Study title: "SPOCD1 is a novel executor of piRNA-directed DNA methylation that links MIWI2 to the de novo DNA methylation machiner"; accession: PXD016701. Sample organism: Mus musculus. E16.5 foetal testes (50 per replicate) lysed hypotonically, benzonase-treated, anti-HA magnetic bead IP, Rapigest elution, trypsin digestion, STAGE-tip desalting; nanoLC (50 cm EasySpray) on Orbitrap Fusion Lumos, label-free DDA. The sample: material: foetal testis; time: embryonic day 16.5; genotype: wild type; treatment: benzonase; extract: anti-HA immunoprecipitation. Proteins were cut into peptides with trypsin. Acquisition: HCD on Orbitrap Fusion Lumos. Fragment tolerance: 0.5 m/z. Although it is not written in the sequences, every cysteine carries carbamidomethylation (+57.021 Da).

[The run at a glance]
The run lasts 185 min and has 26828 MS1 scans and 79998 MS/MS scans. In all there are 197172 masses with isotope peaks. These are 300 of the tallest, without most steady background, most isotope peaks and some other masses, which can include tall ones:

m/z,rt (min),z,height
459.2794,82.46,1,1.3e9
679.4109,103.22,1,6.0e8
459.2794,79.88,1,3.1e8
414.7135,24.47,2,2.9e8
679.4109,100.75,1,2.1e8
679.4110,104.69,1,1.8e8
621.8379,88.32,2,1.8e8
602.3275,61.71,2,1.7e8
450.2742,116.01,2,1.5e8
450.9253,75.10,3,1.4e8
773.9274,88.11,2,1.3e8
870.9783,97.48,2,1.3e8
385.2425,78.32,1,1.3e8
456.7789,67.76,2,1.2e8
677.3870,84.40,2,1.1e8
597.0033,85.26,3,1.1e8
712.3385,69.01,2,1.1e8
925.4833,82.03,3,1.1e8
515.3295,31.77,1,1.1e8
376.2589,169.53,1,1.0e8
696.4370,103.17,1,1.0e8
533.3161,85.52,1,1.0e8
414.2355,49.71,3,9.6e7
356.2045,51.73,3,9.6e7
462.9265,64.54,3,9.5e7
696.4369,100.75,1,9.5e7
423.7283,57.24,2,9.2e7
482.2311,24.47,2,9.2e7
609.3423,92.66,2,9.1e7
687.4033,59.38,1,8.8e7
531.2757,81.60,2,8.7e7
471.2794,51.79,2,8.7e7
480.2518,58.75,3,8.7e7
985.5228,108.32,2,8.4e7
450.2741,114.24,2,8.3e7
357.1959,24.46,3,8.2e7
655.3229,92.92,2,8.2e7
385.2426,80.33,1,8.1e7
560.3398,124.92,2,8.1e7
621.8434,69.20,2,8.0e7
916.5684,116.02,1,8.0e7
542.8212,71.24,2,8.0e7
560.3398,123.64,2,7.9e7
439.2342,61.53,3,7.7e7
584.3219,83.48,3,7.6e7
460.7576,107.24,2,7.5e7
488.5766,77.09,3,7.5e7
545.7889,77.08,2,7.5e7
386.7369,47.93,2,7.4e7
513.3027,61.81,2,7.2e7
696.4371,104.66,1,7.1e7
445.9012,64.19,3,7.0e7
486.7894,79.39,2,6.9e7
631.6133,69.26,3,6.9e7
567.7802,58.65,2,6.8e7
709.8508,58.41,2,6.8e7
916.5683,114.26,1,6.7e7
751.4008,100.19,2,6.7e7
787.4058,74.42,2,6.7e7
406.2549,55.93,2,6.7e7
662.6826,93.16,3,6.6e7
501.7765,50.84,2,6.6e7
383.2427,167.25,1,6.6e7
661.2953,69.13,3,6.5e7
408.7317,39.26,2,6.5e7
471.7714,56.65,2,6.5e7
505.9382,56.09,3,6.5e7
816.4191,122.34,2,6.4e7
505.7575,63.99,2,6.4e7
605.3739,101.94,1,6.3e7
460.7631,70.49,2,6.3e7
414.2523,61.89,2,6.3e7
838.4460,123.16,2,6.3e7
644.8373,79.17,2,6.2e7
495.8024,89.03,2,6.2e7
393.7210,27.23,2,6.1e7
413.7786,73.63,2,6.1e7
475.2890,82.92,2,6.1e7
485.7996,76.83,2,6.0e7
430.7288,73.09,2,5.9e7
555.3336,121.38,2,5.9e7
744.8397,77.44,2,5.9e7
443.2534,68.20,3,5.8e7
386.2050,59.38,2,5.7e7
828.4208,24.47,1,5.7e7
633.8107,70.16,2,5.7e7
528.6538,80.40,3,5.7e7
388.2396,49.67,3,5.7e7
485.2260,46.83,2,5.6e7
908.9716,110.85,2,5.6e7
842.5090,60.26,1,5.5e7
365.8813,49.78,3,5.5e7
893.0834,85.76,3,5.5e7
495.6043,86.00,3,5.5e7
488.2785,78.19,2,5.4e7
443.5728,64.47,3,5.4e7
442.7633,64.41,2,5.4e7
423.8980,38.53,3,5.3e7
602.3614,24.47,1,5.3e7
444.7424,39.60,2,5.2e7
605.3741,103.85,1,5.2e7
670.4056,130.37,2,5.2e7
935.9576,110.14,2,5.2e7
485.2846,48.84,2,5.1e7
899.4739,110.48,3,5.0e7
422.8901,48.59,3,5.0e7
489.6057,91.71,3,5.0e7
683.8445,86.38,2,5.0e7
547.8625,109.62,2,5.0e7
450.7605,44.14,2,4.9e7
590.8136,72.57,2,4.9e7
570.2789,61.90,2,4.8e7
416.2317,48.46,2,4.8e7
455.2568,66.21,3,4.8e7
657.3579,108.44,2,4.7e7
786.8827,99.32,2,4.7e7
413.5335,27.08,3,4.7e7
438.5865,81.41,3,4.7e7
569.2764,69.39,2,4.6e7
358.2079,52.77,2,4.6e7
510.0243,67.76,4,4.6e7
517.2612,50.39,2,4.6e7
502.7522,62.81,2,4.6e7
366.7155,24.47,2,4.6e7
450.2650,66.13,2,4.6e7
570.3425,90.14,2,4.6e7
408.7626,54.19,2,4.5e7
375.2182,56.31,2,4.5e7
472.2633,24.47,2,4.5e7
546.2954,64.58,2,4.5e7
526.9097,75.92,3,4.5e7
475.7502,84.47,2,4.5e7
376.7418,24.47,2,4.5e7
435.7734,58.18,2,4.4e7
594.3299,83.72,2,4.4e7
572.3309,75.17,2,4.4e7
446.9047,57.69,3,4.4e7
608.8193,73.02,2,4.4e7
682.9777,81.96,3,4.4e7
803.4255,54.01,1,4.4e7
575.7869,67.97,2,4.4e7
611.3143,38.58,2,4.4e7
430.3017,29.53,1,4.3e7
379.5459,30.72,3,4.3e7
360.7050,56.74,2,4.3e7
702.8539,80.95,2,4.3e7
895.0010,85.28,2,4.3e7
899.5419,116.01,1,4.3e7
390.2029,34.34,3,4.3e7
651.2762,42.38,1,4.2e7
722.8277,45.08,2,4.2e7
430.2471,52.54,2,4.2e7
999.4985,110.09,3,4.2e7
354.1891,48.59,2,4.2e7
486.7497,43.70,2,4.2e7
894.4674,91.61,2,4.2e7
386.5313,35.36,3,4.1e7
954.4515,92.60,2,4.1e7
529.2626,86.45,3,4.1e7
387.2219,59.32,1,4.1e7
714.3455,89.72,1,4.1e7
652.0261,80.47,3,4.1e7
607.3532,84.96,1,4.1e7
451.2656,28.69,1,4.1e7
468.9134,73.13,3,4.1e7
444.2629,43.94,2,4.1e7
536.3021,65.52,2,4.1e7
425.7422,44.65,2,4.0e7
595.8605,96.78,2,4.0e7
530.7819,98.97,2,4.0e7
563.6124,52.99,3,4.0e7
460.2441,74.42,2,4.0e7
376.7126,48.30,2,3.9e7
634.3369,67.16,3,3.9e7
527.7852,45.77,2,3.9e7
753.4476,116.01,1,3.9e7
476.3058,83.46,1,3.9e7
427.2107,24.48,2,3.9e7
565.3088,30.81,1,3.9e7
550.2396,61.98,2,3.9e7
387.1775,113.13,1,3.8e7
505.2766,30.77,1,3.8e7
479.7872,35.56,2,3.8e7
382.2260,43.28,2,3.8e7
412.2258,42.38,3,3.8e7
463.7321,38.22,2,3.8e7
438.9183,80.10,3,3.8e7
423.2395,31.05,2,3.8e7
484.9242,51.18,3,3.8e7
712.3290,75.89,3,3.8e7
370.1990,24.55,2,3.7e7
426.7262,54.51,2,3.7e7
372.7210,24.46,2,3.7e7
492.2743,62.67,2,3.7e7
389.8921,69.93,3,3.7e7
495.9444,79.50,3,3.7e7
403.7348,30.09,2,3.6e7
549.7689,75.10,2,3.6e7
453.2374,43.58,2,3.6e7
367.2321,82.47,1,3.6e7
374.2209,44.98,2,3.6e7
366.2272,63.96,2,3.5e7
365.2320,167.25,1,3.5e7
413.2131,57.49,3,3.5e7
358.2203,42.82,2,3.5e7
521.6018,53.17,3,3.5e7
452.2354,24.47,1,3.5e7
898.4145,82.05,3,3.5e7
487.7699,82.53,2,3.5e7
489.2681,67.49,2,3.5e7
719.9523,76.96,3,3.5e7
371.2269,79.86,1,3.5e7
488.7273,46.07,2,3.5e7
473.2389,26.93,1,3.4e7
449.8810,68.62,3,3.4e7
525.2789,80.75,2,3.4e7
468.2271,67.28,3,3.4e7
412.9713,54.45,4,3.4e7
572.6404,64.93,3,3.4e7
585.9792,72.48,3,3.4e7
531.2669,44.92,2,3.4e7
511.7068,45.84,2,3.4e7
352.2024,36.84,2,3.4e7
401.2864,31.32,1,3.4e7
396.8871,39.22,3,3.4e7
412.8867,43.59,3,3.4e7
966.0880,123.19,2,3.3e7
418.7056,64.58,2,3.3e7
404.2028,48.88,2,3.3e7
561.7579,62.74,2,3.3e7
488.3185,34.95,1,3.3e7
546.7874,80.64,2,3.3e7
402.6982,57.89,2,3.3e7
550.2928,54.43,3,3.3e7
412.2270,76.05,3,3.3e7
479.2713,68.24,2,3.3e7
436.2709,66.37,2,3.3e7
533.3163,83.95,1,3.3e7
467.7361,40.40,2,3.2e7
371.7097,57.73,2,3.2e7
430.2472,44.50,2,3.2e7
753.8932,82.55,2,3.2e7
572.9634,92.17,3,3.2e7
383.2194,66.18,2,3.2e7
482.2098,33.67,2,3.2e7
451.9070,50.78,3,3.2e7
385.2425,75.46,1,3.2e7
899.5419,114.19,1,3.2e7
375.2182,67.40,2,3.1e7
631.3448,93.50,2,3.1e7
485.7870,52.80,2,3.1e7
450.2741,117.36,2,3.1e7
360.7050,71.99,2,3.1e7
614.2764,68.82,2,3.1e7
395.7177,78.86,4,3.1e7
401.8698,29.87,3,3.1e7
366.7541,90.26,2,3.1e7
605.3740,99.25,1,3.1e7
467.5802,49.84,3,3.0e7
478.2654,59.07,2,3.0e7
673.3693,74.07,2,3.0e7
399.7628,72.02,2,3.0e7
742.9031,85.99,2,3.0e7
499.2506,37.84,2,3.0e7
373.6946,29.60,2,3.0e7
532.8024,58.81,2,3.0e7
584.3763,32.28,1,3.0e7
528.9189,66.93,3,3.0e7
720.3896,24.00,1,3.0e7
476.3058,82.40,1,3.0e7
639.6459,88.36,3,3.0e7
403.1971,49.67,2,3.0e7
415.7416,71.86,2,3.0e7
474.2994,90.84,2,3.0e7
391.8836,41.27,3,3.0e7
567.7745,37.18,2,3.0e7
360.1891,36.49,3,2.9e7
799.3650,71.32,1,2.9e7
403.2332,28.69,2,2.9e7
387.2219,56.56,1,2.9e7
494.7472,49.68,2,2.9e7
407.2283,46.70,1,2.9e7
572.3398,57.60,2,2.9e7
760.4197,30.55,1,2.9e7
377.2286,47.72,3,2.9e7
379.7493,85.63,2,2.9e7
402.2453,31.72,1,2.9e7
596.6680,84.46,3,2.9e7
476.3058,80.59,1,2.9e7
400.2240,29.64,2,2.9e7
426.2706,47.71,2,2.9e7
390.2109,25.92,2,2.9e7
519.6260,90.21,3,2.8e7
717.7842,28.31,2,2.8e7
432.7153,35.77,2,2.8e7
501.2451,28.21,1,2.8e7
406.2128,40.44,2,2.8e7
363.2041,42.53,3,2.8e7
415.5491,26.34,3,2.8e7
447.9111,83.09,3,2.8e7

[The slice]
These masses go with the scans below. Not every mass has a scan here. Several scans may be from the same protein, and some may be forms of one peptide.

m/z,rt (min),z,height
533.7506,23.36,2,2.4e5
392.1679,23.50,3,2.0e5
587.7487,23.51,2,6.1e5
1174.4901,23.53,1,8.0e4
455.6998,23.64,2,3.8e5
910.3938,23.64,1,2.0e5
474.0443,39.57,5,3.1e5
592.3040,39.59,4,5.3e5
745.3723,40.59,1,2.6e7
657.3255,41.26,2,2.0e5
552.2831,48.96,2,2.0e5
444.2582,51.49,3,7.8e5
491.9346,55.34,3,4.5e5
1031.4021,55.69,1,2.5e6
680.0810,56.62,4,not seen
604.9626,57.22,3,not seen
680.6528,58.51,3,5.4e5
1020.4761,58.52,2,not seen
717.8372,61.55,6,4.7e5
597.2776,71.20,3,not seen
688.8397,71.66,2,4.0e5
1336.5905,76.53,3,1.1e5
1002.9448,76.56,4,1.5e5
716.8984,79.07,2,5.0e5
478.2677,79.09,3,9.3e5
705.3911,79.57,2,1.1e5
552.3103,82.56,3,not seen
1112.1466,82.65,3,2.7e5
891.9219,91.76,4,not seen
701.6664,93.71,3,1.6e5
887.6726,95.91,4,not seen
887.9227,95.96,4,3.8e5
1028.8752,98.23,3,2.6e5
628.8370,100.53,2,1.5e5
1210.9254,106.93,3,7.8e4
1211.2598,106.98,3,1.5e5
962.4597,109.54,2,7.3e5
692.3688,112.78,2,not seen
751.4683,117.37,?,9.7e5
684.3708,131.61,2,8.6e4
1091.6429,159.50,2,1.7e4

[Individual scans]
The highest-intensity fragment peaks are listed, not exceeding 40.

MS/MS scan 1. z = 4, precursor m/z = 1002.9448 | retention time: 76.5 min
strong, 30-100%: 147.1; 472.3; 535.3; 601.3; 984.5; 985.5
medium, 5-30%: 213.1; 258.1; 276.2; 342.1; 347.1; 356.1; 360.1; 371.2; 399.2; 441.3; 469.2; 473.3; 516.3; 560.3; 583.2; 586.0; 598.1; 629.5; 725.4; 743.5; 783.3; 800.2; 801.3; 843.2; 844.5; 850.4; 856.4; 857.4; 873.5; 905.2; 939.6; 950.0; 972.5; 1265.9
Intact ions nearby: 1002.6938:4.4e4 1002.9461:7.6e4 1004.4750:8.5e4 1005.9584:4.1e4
Matched peaks: y4 at 472.3, y9²⁺ at 535.3, y5 at 601.3, y1 at 147.1, y4+i at 473.3, y10²⁺ at 586.0, y8 at 972.5, b3 at 360.1, b3-H2O at 342.1, y5-H2O at 583.2, b8-NH3 at 801.3, b2-H2O at 213.1, y2-H2O at 258.1, y2 at 276.2
Peptide: ETEVSKGSAESPDEGITTTEGEGECEQTPEELEPVEK at M+1
ID confidence: 0.90

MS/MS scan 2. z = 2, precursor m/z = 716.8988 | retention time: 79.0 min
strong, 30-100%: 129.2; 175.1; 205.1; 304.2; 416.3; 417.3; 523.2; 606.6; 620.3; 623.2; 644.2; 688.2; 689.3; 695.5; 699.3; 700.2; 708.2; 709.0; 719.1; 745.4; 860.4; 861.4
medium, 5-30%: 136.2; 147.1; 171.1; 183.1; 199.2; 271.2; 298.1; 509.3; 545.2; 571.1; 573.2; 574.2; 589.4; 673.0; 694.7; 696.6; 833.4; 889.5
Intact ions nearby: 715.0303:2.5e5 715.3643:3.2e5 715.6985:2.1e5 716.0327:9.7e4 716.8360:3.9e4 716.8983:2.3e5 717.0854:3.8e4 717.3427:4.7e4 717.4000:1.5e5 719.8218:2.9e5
Matched peaks: y1 at 175.1, precursor-H2O²⁺ at 708.2, y6 at 745.4, y7 at 860.4, y3 at 416.3, b3 at 304.2, y7+i at 861.4, b2 at 205.1, y5 at 644.2, b5 or b10²⁺ at 573.2, y2-NH3 at 271.2, y4 at 545.2
Peptide: GFVLRDTVEQLR
ID confidence: 0.99

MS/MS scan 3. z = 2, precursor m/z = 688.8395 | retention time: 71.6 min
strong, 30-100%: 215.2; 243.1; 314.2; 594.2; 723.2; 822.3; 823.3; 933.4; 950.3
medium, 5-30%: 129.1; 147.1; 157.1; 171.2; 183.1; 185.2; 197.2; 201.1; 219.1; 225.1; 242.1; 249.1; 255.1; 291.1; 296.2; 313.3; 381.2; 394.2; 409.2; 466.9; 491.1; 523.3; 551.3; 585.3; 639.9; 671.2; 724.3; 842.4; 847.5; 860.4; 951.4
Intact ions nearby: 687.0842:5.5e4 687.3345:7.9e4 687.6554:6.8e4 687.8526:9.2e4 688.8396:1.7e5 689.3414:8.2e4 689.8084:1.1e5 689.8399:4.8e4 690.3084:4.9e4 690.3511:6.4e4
Matched peaks: y7 at 822.3, y6 at 723.2, b3 at 314.2, y8 at 950.3, a2 at 215.2, b2 at 243.1, y7+i at 823.3, y5 at 594.2, y8-NH3 at 933.4, y1-H2O at 129.1, y3 at 394.2, y1 at 147.1, b3-H2O at 296.2, y4 or y9-H2O²⁺ at 523.3, y8+i at 951.4, y6+i at 724.3, b2-H2O at 225.1, y8-H2O²⁺ at 466.9, b4-H2O at 409.2
Peptide: ELALQVEAECSK
ID confidence: 0.99

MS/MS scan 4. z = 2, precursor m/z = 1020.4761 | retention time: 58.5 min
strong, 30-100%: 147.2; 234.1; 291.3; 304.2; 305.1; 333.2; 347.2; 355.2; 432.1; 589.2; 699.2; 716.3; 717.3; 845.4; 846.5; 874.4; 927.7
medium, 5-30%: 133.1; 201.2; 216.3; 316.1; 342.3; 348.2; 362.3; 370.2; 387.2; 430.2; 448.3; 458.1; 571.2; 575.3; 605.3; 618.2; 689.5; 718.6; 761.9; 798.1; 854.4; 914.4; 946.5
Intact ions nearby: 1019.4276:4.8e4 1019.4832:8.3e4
Matched peaks: b3 at 347.2, y1 at 147.2, y2 at 234.1, y14²⁺ at 716.3, y3 at 333.2, y17²⁺ at 927.7, y8 at 874.4, y4 at 448.3, y6 at 689.5, b16²⁺ at 854.4, y15²⁺ at 798.1, y4-H2O at 430.2
Peptide: SVCVYGGGDRDGQIQDVSK
ID confidence: 0.99

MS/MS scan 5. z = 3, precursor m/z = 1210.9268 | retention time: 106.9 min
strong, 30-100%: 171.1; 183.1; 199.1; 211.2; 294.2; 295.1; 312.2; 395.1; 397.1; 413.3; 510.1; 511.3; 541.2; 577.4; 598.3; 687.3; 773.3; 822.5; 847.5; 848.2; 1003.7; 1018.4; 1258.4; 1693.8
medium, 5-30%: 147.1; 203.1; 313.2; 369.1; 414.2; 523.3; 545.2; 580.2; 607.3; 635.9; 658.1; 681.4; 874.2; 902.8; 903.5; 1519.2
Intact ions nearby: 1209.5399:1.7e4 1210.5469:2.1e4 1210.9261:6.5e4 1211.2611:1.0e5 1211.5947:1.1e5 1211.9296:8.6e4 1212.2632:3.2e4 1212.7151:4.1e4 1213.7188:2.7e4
Matched peaks: y17²⁺ at 1003.7, y22²⁺ at 1258.4, b3 at 312.2, y14²⁺ at 847.5, b4 at 413.3, y9 at 1018.4, a2 at 171.1, y7 at 773.3, b3-H2O at 294.2, y14 at 1693.8, b2 at 199.1, b6 at 598.3, b5 at 541.2, b5-H2O at 523.3, b12²⁺ at 607.3, y11²⁺ at 635.9, b7-H2O at 681.4
Peptide: TPITQGTGVNFPIGEIPSQPYYHDMNSGVNLQR
ID confidence: 0.90

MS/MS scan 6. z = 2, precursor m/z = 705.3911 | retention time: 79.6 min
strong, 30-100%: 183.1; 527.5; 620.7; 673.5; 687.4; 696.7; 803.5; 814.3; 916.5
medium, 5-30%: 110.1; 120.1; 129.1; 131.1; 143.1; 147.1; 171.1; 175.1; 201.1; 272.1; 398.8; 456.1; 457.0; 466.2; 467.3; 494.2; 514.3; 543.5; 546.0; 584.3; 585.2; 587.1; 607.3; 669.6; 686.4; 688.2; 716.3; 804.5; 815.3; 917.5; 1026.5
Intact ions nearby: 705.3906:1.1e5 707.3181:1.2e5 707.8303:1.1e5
Matched peaks: y7 at 803.5, y9²⁺ at 527.5, y8 at 916.5, precursor-H2O²⁺ at 696.7, y11²⁺ at 620.7, b6 at 607.3, y4 at 514.3, b2 at 171.1, y1 at 175.1, b5 at 494.2, y8+i at 917.5, a5 at 466.2, y7+i at 804.5, y6 at 716.3, H immonium at 110.1, a2 at 143.1
Peptide: AVADHLSSDLILR
ID confidence: 0.99

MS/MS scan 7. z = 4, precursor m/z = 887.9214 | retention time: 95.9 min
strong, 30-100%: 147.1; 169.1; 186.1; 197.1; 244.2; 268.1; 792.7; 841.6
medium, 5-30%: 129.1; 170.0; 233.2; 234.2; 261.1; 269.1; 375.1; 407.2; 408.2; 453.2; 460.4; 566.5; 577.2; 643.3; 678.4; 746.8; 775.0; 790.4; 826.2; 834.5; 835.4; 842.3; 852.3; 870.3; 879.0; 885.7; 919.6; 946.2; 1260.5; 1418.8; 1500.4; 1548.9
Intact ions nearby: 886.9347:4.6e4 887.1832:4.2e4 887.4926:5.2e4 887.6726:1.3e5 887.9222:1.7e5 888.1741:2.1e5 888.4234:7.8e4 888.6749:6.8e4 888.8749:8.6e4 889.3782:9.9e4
Matched peaks: b2-NH3 at 169.1, b2 at 186.1, y1 at 147.1, y2 at 244.2, b14²⁺ at 775.0, y24³⁺ at 946.2, y10²⁺ at 566.5, y1-H2O at 129.1, y8 at 919.6, y4²⁺ at 261.1, y8²⁺ at 460.4, y6 at 678.4, y5 at 577.2, y15²⁺ at 885.7, b5 at 453.2, y3 at 407.2, y11 or y21²⁺ at 1260.5
Peptide: GQPVAPYNTTQFLMDDHDQEEPDLKTGLYPK at M+1
ID confidence: 0.80
Next best: GQPVAPYN(+0.98)TTQFLMDDHDQEEPDLKTGLYPK (0.05)

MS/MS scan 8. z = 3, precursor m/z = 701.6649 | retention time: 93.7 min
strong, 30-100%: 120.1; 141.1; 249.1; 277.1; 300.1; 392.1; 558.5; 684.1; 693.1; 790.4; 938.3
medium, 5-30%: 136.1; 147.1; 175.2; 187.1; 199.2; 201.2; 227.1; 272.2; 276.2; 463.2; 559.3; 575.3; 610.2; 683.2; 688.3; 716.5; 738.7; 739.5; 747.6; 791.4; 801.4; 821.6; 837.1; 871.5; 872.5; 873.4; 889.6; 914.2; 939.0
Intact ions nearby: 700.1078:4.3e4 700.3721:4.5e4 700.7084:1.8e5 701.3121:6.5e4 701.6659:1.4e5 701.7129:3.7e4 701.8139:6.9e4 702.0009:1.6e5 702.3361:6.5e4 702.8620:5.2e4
Matched peaks: y9²⁺ at 558.5, F immonium at 120.1, a2 at 249.1, b2 at 277.1, y6 at 790.4, b3 at 392.1, y7-NH3 at 872.5, Y immonium at 136.1, y1 at 175.2, y12²⁺ at 747.6, y15²⁺ at 914.2, y7 at 889.6, y11²⁺ at 683.2, b5 at 610.2, y7-H2O at 871.5, b4 at 463.2, y7-NH3+i at 873.4, y6+i at 791.4
Peptide: FEDAFQSYPEVMENIKR
ID confidence: 0.99

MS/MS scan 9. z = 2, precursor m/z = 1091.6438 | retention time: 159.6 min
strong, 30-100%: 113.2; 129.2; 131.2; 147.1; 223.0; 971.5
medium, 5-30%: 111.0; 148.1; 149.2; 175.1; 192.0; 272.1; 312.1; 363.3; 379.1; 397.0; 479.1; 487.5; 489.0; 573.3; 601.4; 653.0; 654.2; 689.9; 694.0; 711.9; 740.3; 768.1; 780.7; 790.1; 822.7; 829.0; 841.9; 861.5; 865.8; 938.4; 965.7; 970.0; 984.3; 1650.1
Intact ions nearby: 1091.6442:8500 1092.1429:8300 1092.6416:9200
Matched peaks: none
Peptide: no confident match

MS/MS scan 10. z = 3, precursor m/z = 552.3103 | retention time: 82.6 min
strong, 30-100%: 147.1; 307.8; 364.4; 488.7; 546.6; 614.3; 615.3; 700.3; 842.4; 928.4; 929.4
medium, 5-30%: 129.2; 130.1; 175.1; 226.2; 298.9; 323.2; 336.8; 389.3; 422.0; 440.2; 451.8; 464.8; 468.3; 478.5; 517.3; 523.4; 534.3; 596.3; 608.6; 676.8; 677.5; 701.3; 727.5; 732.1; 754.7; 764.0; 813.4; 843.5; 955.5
Matched peaks: y5 at 614.3, y5²⁺ at 307.8, b8 at 928.4, y6²⁺ at 364.4, y7 at 842.4, b6 at 700.3, y1 at 147.1, b8+i at 929.4, y5+i at 615.3, precursor-H2O³⁺ at 546.6, y11²⁺ at 676.8, b8²⁺ at 464.8, y1-H2O at 129.2, y13³⁺ at 523.4, y12-H2O²⁺ at 732.1, y6 at 727.5, b4 at 440.2, y4 at 517.3, y10²⁺ at 608.6, y3 at 389.3, y11³⁺ at 451.8, b6+i at 701.3, y7+i at 843.5, b7 at 813.4, b2 at 175.1, y8²⁺ at 478.5, y7²⁺ at 422.0, y8 at 955.5, y5-H2O at 596.3
Peptide: SSQHLFLDLPKLEK
ID confidence: 0.99

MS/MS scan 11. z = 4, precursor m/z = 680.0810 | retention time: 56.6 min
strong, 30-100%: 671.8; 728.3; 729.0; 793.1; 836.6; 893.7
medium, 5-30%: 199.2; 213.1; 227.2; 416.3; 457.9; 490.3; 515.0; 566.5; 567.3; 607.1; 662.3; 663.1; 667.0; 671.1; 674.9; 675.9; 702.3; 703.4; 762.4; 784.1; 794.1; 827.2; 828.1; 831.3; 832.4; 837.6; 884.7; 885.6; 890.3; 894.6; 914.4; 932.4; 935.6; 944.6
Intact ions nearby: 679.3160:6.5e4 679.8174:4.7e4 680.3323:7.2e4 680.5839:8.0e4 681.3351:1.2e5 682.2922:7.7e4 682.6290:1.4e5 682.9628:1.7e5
Matched peaks: y14²⁺ at 836.6, y13²⁺ at 793.1, y15²⁺ at 893.7, y12²⁺ at 728.3, b7 at 831.3, b4 at 490.3, b6 at 702.3, b7+i at 832.4, y3 or b7²⁺ at 416.3, y6 at 762.4, b8 at 932.4, b10²⁺ or b15³⁺ at 567.3, b6+i at 703.4, y13-H2O²⁺ at 784.1, y7 at 890.3, b16²⁺ or b8-H2O at 914.4
Peptide: LRGYPDETNSESRPPQQSCVLQR
ID confidence: 0.99

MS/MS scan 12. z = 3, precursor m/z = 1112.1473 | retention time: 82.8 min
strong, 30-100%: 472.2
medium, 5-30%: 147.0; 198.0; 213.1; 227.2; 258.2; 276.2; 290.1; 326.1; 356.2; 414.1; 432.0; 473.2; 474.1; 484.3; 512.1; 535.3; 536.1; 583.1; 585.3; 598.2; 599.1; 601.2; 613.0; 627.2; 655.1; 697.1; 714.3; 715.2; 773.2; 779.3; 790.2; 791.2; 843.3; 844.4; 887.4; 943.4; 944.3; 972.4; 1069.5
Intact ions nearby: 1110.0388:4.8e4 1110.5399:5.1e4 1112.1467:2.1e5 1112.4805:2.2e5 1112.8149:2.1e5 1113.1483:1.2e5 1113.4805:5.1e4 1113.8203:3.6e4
Matched peaks: y4 at 472.2, y4+i at 473.2, y5 at 601.2, y9²⁺ at 535.3, y2 at 276.2, y7 at 843.3, y6 at 714.3, y9 at 1069.5, b3-H2O at 198.0, y1 at 147.0, b8 at 773.2, b5 at 432.0, b5-H2O at 414.1, y15²⁺ at 887.4, b10 at 943.4, y7+i at 844.4, y8 at 972.4, y6+i at 715.2
Peptide: GSAESPDEGITTTEGEGECEQTPEELEPVEK
ID confidence: 0.90

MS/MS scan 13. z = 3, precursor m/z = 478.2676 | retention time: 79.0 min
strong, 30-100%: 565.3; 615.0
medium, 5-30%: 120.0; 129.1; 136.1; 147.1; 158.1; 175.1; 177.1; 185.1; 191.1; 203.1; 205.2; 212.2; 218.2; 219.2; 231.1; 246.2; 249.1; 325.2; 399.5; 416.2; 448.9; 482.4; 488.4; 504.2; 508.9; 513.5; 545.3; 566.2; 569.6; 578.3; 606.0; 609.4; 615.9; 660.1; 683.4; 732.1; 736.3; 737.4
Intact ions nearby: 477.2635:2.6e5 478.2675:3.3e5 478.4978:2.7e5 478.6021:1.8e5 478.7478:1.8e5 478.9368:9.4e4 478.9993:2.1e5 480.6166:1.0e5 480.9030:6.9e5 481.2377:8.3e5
Same neutral mass as scan 2, at another charge and at about the same time. The peaks in common include that scan's b2, y1, y3 and y4.
Matched peaks: y10²⁺ at 615.0, y9²⁺ at 565.3, a2 at 177.1, F immonium at 120.0, y4 at 545.3, b2 at 205.2, y8²⁺ at 508.9, y1 at 175.1, y3 at 416.2, y1-NH3 at 158.1
Peptide: GFVLRDTVEQLR
ID confidence: 0.90

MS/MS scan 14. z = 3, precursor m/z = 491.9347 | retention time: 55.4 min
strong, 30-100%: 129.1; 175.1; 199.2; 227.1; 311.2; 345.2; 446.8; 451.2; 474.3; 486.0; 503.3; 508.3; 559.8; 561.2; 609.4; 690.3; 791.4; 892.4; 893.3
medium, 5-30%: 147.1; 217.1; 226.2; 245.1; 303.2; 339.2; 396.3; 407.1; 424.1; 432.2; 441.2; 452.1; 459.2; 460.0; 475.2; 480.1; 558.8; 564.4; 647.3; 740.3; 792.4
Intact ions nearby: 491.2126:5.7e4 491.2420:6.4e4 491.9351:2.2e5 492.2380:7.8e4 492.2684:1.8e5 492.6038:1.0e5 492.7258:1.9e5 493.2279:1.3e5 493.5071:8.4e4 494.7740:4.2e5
Matched peaks: y7²⁺ at 446.8, precursor-H2O³⁺ at 486.0, y7 at 892.4, y8²⁺ at 503.3, y6 at 791.4, y1 at 175.1, y5 at 690.3, y4 at 561.2, y7+i at 893.3, y9²⁺ at 559.8, b3-NH3 at 339.2, y6²⁺ at 396.3, y6+i at 792.4, y3 at 432.2, y2 at 303.2, b5-H2O at 564.4, y3²⁺ at 217.1
Peptide: QNIIITTEEEKR
ID confidence: 0.99

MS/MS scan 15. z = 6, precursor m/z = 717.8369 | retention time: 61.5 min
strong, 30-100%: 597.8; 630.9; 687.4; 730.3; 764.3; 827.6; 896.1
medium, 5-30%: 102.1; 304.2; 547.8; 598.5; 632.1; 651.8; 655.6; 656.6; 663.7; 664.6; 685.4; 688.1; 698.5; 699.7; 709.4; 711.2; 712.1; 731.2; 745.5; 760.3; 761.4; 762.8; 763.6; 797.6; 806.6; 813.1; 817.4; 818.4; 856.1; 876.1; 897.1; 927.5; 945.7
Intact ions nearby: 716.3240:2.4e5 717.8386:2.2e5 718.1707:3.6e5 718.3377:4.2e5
Matched peaks: y20³⁺ at 730.3, y15²⁺ at 896.1, b11²⁺ at 663.7, y19³⁺ at 711.2, y16²⁺ at 945.7, y12²⁺ at 698.5, b16²⁺ at 927.5, y22³⁺ at 817.4, y2 at 304.2
Peptide: (+42.01)-AEPLLTEHQHQPQTSNCTGAAVVHEEHTSERPPSAEER
ID confidence: 0.90

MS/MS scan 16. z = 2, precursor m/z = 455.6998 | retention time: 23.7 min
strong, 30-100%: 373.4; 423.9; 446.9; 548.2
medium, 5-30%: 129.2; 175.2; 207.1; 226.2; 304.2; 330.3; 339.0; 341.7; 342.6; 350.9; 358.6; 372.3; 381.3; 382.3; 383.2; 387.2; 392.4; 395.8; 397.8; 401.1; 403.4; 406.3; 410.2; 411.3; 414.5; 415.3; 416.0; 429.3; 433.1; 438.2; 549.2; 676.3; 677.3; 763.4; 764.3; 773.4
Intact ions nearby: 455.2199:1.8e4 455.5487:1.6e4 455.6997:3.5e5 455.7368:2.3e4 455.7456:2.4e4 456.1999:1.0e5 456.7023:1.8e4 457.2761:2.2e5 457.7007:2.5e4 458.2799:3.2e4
Matched peaks: y4 at 548.2, y6-H2O²⁺ at 373.4, precursor-H2O²⁺ at 446.9, y5 at 676.3, y2 at 304.2, y3 at 433.1, y6 at 763.4, y3-H2O at 415.3, y5²⁺ at 339.0, y1 at 175.2, y4+i at 549.2, y5+i at 677.3, y6+i at 764.3, a2 at 207.1
Peptide: M(+15.99)SKDEER
ID confidence: 0.99

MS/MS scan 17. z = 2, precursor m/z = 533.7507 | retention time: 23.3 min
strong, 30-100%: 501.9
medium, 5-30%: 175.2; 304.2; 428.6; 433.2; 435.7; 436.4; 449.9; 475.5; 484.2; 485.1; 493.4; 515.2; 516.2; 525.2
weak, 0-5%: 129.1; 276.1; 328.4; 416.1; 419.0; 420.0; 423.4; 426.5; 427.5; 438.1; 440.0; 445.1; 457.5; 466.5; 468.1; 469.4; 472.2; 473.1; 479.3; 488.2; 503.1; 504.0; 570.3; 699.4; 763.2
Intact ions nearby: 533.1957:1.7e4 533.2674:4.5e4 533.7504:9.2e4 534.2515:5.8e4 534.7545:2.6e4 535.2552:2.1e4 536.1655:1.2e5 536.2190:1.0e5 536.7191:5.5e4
Matched peaks: y2 or b2 at 304.2, y3 at 433.2, y1 at 175.2, y3-NH3 at 416.1, a2 at 276.1, a1 at 129.1
Peptide: RM(+15.99)SKDEER
ID confidence: 0.98

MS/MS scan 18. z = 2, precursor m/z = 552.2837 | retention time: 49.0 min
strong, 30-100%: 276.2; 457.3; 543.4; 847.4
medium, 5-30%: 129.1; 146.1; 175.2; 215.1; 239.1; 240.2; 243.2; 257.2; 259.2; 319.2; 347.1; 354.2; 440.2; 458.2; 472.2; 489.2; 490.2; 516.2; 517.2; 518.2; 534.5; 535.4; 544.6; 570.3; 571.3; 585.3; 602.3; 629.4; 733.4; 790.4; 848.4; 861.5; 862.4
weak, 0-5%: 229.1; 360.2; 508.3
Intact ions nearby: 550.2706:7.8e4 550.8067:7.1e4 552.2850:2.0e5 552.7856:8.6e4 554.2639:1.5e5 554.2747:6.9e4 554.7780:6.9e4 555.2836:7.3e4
Matched peaks: precursor-H2O²⁺ at 543.4, y4 at 457.3, y7 at 847.4, b3-NH3 at 354.2, b4-NH3 at 517.2, y5 at 570.3, y4+i at 458.2, y1 at 175.2, y6 at 733.4, y7+i at 848.4, b2-NH3 at 240.2, b4-H2O at 516.2, y4-NH3 at 440.2, b4-NH3+i at 518.2, b2-H2O at 239.1, y5+i at 571.3, b2 at 257.2, b5-H2O at 629.4, y3 at 360.2
Peptide: QQNYIPGQR
ID confidence: 0.99

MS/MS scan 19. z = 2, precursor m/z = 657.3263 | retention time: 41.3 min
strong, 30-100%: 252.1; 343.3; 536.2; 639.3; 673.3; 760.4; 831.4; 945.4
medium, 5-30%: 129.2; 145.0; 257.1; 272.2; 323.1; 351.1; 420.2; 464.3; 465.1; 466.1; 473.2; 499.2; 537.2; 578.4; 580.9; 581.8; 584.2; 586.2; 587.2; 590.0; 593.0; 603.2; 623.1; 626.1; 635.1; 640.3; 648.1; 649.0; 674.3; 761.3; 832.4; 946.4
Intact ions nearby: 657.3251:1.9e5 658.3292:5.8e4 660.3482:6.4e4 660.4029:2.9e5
Matched peaks: y8 at 760.4, y9 at 831.4, y10 at 945.4, y7 at 673.3, b6-H2O at 536.2, y3 at 343.3, y6 at 586.2, y9+i at 832.4, b5-H2O at 465.1, y8+i at 761.3, y2 at 272.2, precursor-H2O²⁺ at 648.1, y10²⁺ at 473.2, b4-H2O at 351.1, y13²⁺ at 593.0, y10+i at 946.4, y7+i at 674.3, y5 at 499.2
Peptide: EPAANASSSGVAPR
ID confidence: 0.99

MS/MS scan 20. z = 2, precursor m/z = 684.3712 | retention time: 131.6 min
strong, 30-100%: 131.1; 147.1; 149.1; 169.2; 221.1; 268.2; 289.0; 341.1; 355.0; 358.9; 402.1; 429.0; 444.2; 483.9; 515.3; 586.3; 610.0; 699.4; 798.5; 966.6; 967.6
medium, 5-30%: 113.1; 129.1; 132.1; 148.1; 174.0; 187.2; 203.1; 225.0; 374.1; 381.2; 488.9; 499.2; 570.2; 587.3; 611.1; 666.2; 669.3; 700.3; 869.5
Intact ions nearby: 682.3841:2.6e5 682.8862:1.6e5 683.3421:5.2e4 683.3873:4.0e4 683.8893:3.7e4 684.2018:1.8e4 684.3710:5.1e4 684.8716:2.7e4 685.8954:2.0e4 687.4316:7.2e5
Matched peaks: y10 at 966.6, y6 at 586.3, y7 at 699.4, b3 at 402.1, y10+i at 967.6, y4 at 444.2, y5 at 515.3, y10²⁺ at 483.9, y8 at 798.5, b2 at 289.0, y7+i at 700.3, b6 at 669.3, b5 at 570.2, y9 at 869.5, y6+i at 587.3, a3 at 374.1, b4 at 499.2, b1 at 174.0
Peptide: (+42.01)-MDLPAVLAAPATR
ID confidence: 0.99

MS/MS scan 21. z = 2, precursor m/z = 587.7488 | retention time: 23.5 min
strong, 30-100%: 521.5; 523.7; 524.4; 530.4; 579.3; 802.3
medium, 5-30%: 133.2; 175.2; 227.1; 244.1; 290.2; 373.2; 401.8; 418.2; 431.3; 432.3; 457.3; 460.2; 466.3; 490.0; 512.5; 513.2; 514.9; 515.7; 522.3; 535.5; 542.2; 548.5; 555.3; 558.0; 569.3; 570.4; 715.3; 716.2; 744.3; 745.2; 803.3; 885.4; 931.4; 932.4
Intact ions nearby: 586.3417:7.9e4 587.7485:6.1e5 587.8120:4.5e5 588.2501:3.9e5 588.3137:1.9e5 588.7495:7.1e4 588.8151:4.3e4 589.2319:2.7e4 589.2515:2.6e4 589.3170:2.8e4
Matched peaks: y6 at 802.3, y8²⁺ at 530.4, y1 at 175.2, b2 at 244.1, y7 at 931.4, y7²⁺ at 466.3, y6+i at 803.3, y5 at 715.3, y6²⁺ at 401.8, y4 at 555.3, y7-H2O²⁺ at 457.3, y3 at 418.2, y2 at 290.2, y7+i at 932.4, b3 at 373.2, b2-NH3 at 227.1, y5+i at 716.2, b7 at 885.4, b4 at 460.2
Peptide: DQESCHKDR
ID confidence: 0.99

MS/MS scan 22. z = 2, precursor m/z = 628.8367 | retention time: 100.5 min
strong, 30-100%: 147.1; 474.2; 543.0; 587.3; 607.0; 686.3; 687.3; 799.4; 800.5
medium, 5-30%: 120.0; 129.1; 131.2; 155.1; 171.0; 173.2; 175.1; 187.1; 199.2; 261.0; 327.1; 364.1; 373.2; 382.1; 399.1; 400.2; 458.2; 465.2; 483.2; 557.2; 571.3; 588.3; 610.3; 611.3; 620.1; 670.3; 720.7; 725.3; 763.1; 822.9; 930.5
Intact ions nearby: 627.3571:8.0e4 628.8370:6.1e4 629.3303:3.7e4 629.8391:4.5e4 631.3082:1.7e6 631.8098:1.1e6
Matched peaks: y6 at 686.3, y7 at 799.4, y5 at 587.3, y4 at 474.2, y7+i at 800.5, y10²⁺ at 543.0, y6+i at 687.3, b5 at 458.2, b6 at 571.3, precursor-H2O²⁺ at 620.1, y3 at 373.2, y1 at 175.1, y5+i at 588.3, y7²⁺ at 400.2, b7 at 670.3, y8 at 930.5, b4 at 327.1, b2-H2O at 155.1
Peptide: N(+0.98)GPGMLVLTPTR
ID confidence: 0.98

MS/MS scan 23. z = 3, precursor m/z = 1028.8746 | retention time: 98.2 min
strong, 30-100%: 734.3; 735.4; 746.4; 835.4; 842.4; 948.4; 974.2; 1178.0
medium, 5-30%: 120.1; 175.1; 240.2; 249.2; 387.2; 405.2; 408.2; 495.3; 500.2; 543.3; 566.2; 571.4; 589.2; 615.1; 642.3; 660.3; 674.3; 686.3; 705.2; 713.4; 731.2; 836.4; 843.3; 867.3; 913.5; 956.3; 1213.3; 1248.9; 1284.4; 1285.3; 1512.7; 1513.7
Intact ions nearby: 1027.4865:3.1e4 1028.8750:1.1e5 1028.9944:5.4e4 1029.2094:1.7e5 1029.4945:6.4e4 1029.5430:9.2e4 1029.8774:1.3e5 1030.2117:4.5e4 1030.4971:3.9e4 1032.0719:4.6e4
Matched peaks: b18²⁺ at 835.4, y25²⁺ at 1178.0, y8 at 746.4, y20²⁺ at 974.2, y26²⁺ at 1213.3, b7-H2O at 642.3, b8-H2O at 713.4, b6 at 589.2, b4 at 405.2, y16 at 1512.7, b7 at 660.3, y28²⁺ at 1284.4, y27²⁺ at 1248.9, b5-H2O at 500.2, F immonium at 120.1, b4-H2O or y4-NH3 at 387.2, y16+i at 1513.7, y1 at 175.1
Peptide: GVFTLAAAPAPAAPSLHPATTPGLEPSSAAASR
ID confidence: 0.90

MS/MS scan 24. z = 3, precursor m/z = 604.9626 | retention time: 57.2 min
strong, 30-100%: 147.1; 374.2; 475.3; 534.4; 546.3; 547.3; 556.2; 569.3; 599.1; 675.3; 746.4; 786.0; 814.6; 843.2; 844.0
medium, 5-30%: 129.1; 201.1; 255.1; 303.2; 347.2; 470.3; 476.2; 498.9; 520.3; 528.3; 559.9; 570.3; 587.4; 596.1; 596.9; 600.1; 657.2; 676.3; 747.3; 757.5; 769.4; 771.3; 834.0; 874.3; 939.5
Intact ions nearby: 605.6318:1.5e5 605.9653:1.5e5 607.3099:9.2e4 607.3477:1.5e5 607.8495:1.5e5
Matched peaks: y18²⁺ at 843.2, y6 at 546.3, y7 at 675.3, y5 at 475.3, y6+i at 547.3, b12²⁺ at 534.4, y8 at 746.4, precursor-H2O³⁺ at 599.1, y16²⁺ at 786.0, y4 at 374.2, y17²⁺ at 814.6, b11²⁺ at 498.9, b10²⁺ at 470.3, y7+i at 676.3, b2 at 129.1, y5+i at 476.2, y15²⁺ at 757.5, y10 at 874.3, b8 at 771.3, y3 at 303.2, b10 at 939.5, y18-H2O²⁺ at 834.0, y8+i at 747.3, y6-H2O at 528.3
Peptide: GAGGGWREPAGAAEATAAGR
ID confidence: 0.99

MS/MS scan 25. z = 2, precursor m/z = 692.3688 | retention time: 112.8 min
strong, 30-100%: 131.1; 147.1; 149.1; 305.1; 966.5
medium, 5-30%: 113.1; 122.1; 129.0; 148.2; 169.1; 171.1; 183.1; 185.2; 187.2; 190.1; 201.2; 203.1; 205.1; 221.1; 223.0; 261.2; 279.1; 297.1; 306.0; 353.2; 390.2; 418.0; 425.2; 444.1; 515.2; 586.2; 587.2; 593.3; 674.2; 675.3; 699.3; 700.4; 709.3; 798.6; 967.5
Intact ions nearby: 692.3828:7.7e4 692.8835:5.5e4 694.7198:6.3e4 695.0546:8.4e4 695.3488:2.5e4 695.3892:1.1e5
Relative to scan 20, the neutral mass is about 16.00 Da heavier. Recurring here: scan 20's y4, y7 and y10. Moved by the same mass: scan 20's b1 to 190.1, b2 to 305.1, b3 to 418.0.
Matched peaks: y10 at 966.5, b2 at 305.1, b1 at 190.1, y10+i at 967.5, b5 or y6 at 586.2, y4 at 444.1, y7 at 699.3, y8 or b7 at 798.6, b3 at 418.0, a3 at 390.2, y5 or b4 at 515.2
Peptide: (+42.01)-M(+15.99)DLPAVLAAPATR
ID confidence: 0.99

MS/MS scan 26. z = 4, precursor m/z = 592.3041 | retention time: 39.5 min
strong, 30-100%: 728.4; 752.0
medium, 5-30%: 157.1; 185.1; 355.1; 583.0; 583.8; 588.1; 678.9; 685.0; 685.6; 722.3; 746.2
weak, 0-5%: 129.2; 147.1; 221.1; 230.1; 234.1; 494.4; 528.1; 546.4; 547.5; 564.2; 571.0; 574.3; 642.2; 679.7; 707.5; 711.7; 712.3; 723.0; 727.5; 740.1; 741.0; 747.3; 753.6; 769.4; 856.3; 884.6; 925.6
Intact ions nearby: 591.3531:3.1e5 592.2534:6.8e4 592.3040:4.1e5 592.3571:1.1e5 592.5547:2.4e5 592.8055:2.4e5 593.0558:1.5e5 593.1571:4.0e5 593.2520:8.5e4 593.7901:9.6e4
Matched peaks: y20³⁺ at 752.0, y19³⁺ at 728.4, a2 at 157.1, precursor-H2O⁴⁺ at 588.1, y18³⁺ at 685.0, b2 at 185.1, y17³⁺ at 642.2, y13²⁺ at 707.5, y2 at 234.1, y1 at 147.1, y1-H2O at 129.2, y10²⁺ at 571.0
Peptide: LAEERPEKGSEQERPPEAVSK
ID confidence: 0.99

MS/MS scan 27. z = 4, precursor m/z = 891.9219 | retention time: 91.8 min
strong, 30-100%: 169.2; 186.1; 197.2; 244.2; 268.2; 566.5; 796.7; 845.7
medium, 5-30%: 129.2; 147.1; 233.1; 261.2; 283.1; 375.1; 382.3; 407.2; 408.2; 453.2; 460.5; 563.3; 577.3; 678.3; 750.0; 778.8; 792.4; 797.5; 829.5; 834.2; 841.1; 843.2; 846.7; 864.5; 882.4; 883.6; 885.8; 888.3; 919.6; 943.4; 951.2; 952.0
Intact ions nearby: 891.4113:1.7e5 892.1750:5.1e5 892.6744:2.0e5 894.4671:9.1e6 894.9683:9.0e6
Matched peaks: b2 at 186.1, y21³⁺ at 845.7, y2 at 244.2, y10²⁺ at 566.5, y1-H2O at 129.2, y8²⁺ at 460.5, y15²⁺ at 885.8, y8 at 919.6, y6 at 678.3, y3 at 407.2, y1 at 147.1, b4 at 382.3, y5 at 577.3, y16²⁺ at 943.4, b5 at 453.2, b3 at 283.1, y24³⁺ at 951.2
Peptide: GQPVAPYNTTQFLM(+15.99)DDHDQEEPDLKTGLYPK at M+1
ID confidence: 0.98

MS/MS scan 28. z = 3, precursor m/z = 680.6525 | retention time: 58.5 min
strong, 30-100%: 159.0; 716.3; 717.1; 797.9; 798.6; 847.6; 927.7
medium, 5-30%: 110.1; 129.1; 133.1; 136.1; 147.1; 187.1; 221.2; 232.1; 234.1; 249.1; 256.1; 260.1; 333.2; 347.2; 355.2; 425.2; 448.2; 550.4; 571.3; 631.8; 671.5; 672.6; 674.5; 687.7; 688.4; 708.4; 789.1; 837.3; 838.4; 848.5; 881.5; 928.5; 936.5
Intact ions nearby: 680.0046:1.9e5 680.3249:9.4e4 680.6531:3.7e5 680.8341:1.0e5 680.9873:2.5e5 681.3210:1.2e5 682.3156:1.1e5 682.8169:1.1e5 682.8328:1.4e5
Same neutral mass as scan 4, in a different charge state and at about the same time. Recurring here: that scan's b3, y1, y2, y3, y14²⁺, y15²⁺ and y17²⁺.
Matched peaks: y15²⁺ at 797.9, y17²⁺ at 927.7, y16²⁺ at 847.6, a2 at 159.0, y14²⁺ at 716.3, b3 at 347.2, y2 at 234.1, b2 at 187.1, y1-H2O at 129.1, y6-H2O at 671.5, y1 at 147.1, y3 at 333.2, y13²⁺ at 687.7, Y immonium at 136.1
Peptide: SVCVYGGGDRDGQIQDVSK
ID confidence: 0.99

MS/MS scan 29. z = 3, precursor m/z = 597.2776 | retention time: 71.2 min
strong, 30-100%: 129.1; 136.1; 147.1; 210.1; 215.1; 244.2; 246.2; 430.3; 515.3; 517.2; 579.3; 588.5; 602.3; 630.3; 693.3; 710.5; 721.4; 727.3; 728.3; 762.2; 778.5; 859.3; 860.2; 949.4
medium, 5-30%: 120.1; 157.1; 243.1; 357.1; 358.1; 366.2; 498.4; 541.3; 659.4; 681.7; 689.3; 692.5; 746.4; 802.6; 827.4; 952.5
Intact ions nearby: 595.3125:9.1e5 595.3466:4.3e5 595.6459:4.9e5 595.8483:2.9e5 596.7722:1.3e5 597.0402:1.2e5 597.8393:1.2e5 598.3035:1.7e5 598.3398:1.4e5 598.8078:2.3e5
Matched peaks: y7²⁺ at 430.3, a2 at 246.2, y7 at 859.3, y6 at 762.2, y5 at 602.3, b4 at 517.2, b5 at 630.3, y4 at 515.3, y7+i at 860.2, y1-H2O at 157.1, b7-NH3 at 827.4
Peptide: ICNEILTSPCSPENR
ID confidence: 0.90

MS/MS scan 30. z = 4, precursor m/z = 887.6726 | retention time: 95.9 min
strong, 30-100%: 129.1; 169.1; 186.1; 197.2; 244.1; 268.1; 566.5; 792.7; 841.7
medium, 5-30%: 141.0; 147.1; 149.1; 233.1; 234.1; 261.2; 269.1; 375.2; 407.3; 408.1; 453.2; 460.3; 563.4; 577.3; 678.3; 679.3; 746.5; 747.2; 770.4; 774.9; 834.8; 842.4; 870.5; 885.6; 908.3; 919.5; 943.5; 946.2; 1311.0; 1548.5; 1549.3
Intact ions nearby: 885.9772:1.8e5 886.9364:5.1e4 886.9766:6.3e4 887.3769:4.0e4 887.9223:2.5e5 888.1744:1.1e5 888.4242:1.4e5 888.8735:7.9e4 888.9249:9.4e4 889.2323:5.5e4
Matched peaks: b2-NH3 at 169.1, b2 at 186.1, y2 at 244.1, y1-H2O at 129.1, y10²⁺ at 566.5, y15²⁺ at 885.6, b14²⁺ at 774.9, y1 at 147.1, y6 at 678.3, y3 at 407.3, y8 at 919.5, y8²⁺ at 460.3, y22²⁺ at 1311.0, y26²⁺ at 1548.5, b5 at 453.2, y6+i at 679.3, y5 at 577.3
Peptide: GQPVAPYNTTQFLMDDHDQEEPDLKTGLYPK
ID confidence: 0.90

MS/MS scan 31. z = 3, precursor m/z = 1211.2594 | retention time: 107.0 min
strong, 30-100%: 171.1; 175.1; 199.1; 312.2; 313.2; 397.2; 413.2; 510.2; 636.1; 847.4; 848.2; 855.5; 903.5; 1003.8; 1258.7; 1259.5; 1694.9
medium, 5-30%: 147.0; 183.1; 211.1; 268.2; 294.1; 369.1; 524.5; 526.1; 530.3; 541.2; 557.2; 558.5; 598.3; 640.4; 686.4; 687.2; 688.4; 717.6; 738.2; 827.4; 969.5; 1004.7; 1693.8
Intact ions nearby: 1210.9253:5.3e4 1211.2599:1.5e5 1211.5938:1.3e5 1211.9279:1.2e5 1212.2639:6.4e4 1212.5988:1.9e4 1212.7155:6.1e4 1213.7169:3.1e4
Matched peaks: y14²⁺ at 847.4, b3 at 312.2, b4 at 413.2, y1 at 175.1, y17²⁺ at 1003.8, b9 at 855.5, b2 at 199.1, a2 at 171.1, y11²⁺ at 636.1, y9²⁺ at 510.2, b5 at 541.2, y4 at 530.3, b3-H2O at 294.1, a9 at 827.4, y12²⁺ at 717.6, y14 at 1693.8, y6 at 686.4, b10 or b19²⁺ at 969.5, b6 at 598.3
Peptide: TPITQGTGVNFPIGEIPSQPYYHDMNSGVNLQR at M+1
ID confidence: 0.80

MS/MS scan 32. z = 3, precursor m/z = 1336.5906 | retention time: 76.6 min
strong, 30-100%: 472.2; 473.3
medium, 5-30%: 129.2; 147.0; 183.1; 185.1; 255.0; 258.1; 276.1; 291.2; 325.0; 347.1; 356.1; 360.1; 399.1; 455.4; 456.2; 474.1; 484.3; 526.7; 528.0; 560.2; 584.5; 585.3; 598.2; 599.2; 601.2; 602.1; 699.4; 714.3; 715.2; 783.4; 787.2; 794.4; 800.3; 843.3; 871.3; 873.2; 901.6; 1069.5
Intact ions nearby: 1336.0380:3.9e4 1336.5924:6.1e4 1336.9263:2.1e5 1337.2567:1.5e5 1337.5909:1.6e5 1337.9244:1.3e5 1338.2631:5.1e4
Relative to scan 12, this peptide measures about 673.33 Da heavier. Shared peaks include scan 12's y1, y2, y4, y5, y6, y7 and y9.
Matched peaks: y4 at 472.2, y4+i at 473.3, y1 at 147.0, y7 at 843.3, y2 at 276.1, y5 at 601.2, y9 at 1069.5, y6 at 714.3, b3 at 360.1, b8-H2O at 800.3, y13²⁺ at 794.4, y2-H2O at 258.1, b9-H2O at 871.3, y5+i at 602.1
Peptide: ETEVSKGSAESPDEGITTTEGEGECEQTPEELEPVEK
ID confidence: 0.90

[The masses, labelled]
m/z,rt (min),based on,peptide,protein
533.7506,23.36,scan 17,RM(+15.99)SKDEER,Nfib (or a close relative)
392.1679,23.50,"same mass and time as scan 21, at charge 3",DQESCHKDR,Nsrp1
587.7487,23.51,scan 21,DQESCHKDR,Nsrp1
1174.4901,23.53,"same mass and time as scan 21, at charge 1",DQESCHKDR,Nsrp1
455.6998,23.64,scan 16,M(+15.99)SKDEER,Nfib (or a close relative)
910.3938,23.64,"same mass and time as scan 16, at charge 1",M(+15.99)SKDEER,Nfib (or a close relative)
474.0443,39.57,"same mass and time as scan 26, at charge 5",LAEERPEKGSEQERPPEAVSK,Nsrp1
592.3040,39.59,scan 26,LAEERPEKGSEQERPPEAVSK,Nsrp1
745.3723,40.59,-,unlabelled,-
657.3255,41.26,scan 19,EPAANASSSGVAPR,Ddx43
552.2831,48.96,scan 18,QQNYIPGQR,Ddx43
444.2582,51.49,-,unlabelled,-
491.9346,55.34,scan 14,QNIIITTEEEKR,Ddx43
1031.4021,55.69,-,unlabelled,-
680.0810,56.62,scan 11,LRGYPDETNSESRPPQQSCVLQR,Nsrp1
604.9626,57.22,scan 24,GAGGGWREPAGAAEATAAGR,Ddx43
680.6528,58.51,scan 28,SVCVYGGGDRDGQIQDVSK,Ddx43
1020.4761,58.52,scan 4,SVCVYGGGDRDGQIQDVSK,Ddx43
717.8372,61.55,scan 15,(+42.01)-AEPLLTEHQHQPQTSNCTGAAVVHEEHTSERPPSAEER,Hexim1
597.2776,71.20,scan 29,ICNEILTSPCSPENR,Ncapg
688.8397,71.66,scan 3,ELALQVEAECSK,Ddx43
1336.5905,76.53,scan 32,ETEVSKGSAESPDEGITTTEGEGECEQTPEELEPVEK,Map1b
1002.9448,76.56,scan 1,ETEVSKGSAESPDEGITTTEGEGECEQTPEELEPVEK at M+1,Map1b
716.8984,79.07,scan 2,GFVLRDTVEQLR,Mars1
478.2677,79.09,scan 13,GFVLRDTVEQLR,Mars1
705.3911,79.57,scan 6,AVADHLSSDLILR,Ddx43
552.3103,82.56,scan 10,SSQHLFLDLPKLEK,Mars1
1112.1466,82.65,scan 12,GSAESPDEGITTTEGEGECEQTPEELEPVEK,Map1b
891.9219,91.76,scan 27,GQPVAPYNTTQFLM(+15.99)DDHDQEEPDLKTGLYPK at M+1,Hexim1
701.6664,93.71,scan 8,FEDAFQSYPEVMENIKR,Ddx43
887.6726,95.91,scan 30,GQPVAPYNTTQFLMDDHDQEEPDLKTGLYPK,Hexim1
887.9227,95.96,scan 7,GQPVAPYNTTQFLMDDHDQEEPDLKTGLYPK at M+1 (modification uncertain),Hexim1
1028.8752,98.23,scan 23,GVFTLAAAPAPAAPSLHPATTPGLEPSSAAASR,Zxdc
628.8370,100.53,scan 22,N(+0.98)GPGMLVLTPTR,Ddx43
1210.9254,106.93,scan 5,TPITQGTGVNFPIGEIPSQPYYHDMNSGVNLQR,Nfib
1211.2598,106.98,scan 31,TPITQGTGVNFPIGEIPSQPYYHDMNSGVNLQR at M+1 (uncertain),"Nfib, if the peptide is right"
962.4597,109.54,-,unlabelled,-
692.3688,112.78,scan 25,(+42.01)-M(+15.99)DLPAVLAAPATR,Zxdc
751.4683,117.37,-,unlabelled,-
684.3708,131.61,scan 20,(+42.01)-MDLPAVLAAPATR,Zxdc
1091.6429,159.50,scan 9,unlabelled,-

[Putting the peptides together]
- Scans 1, 12 and 32: 2 peptides of Microtubule-associated protein 1B (Map1b, P14873). These scans cover residues 878-914 of its 2464 residues.
- Scans 2, 10 and 13: 2 peptides of Methionine--tRNA ligase, cytoplasmic (Mars1, Q68FL6). These scans cover residues 379-390 and 448-461 of its 902 residues.
- Scans 3, 4, 6, 8, 14, 18, 19, 22, 24 and 28: 9 peptides of RNA helicase (Ddx43, D3Z6P9). These scans cover residues 5-18, 45-64, 134-142, 241-257, 313-336, 344-362, 461-472 and 496-508 of its 646 residues.
- Scans 5, 16 and 17: 3 peptides of Nuclear factor 1 B-type (Nfib, P97863). These scans cover residues 48-55 and 229-261 of its 570 residues. 2 of the peptides could also come from a close relative. Scan 31 may belong here too.
- Scans 7, 15, 27 and 30: 2 peptides of Protein HEXIM1 (Hexim1, Q8R409). These scans cover residues 2-39 and 194-224 of its 356 residues.
- Scans 11, 21 and 26: 3 peptides of Nuclear speckle splicing regulatory protein 1 (Nsrp1, Q5NCR9). These scans cover residues 213-235, 320-328 and 486-506 of its 542 residues.
- Scans 20, 23 and 25: 2 peptides of Zinc finger protein ZXDC (Zxdc, Q8C8V1). These scans cover residues 1-13 and 131-163 of its 858 residues.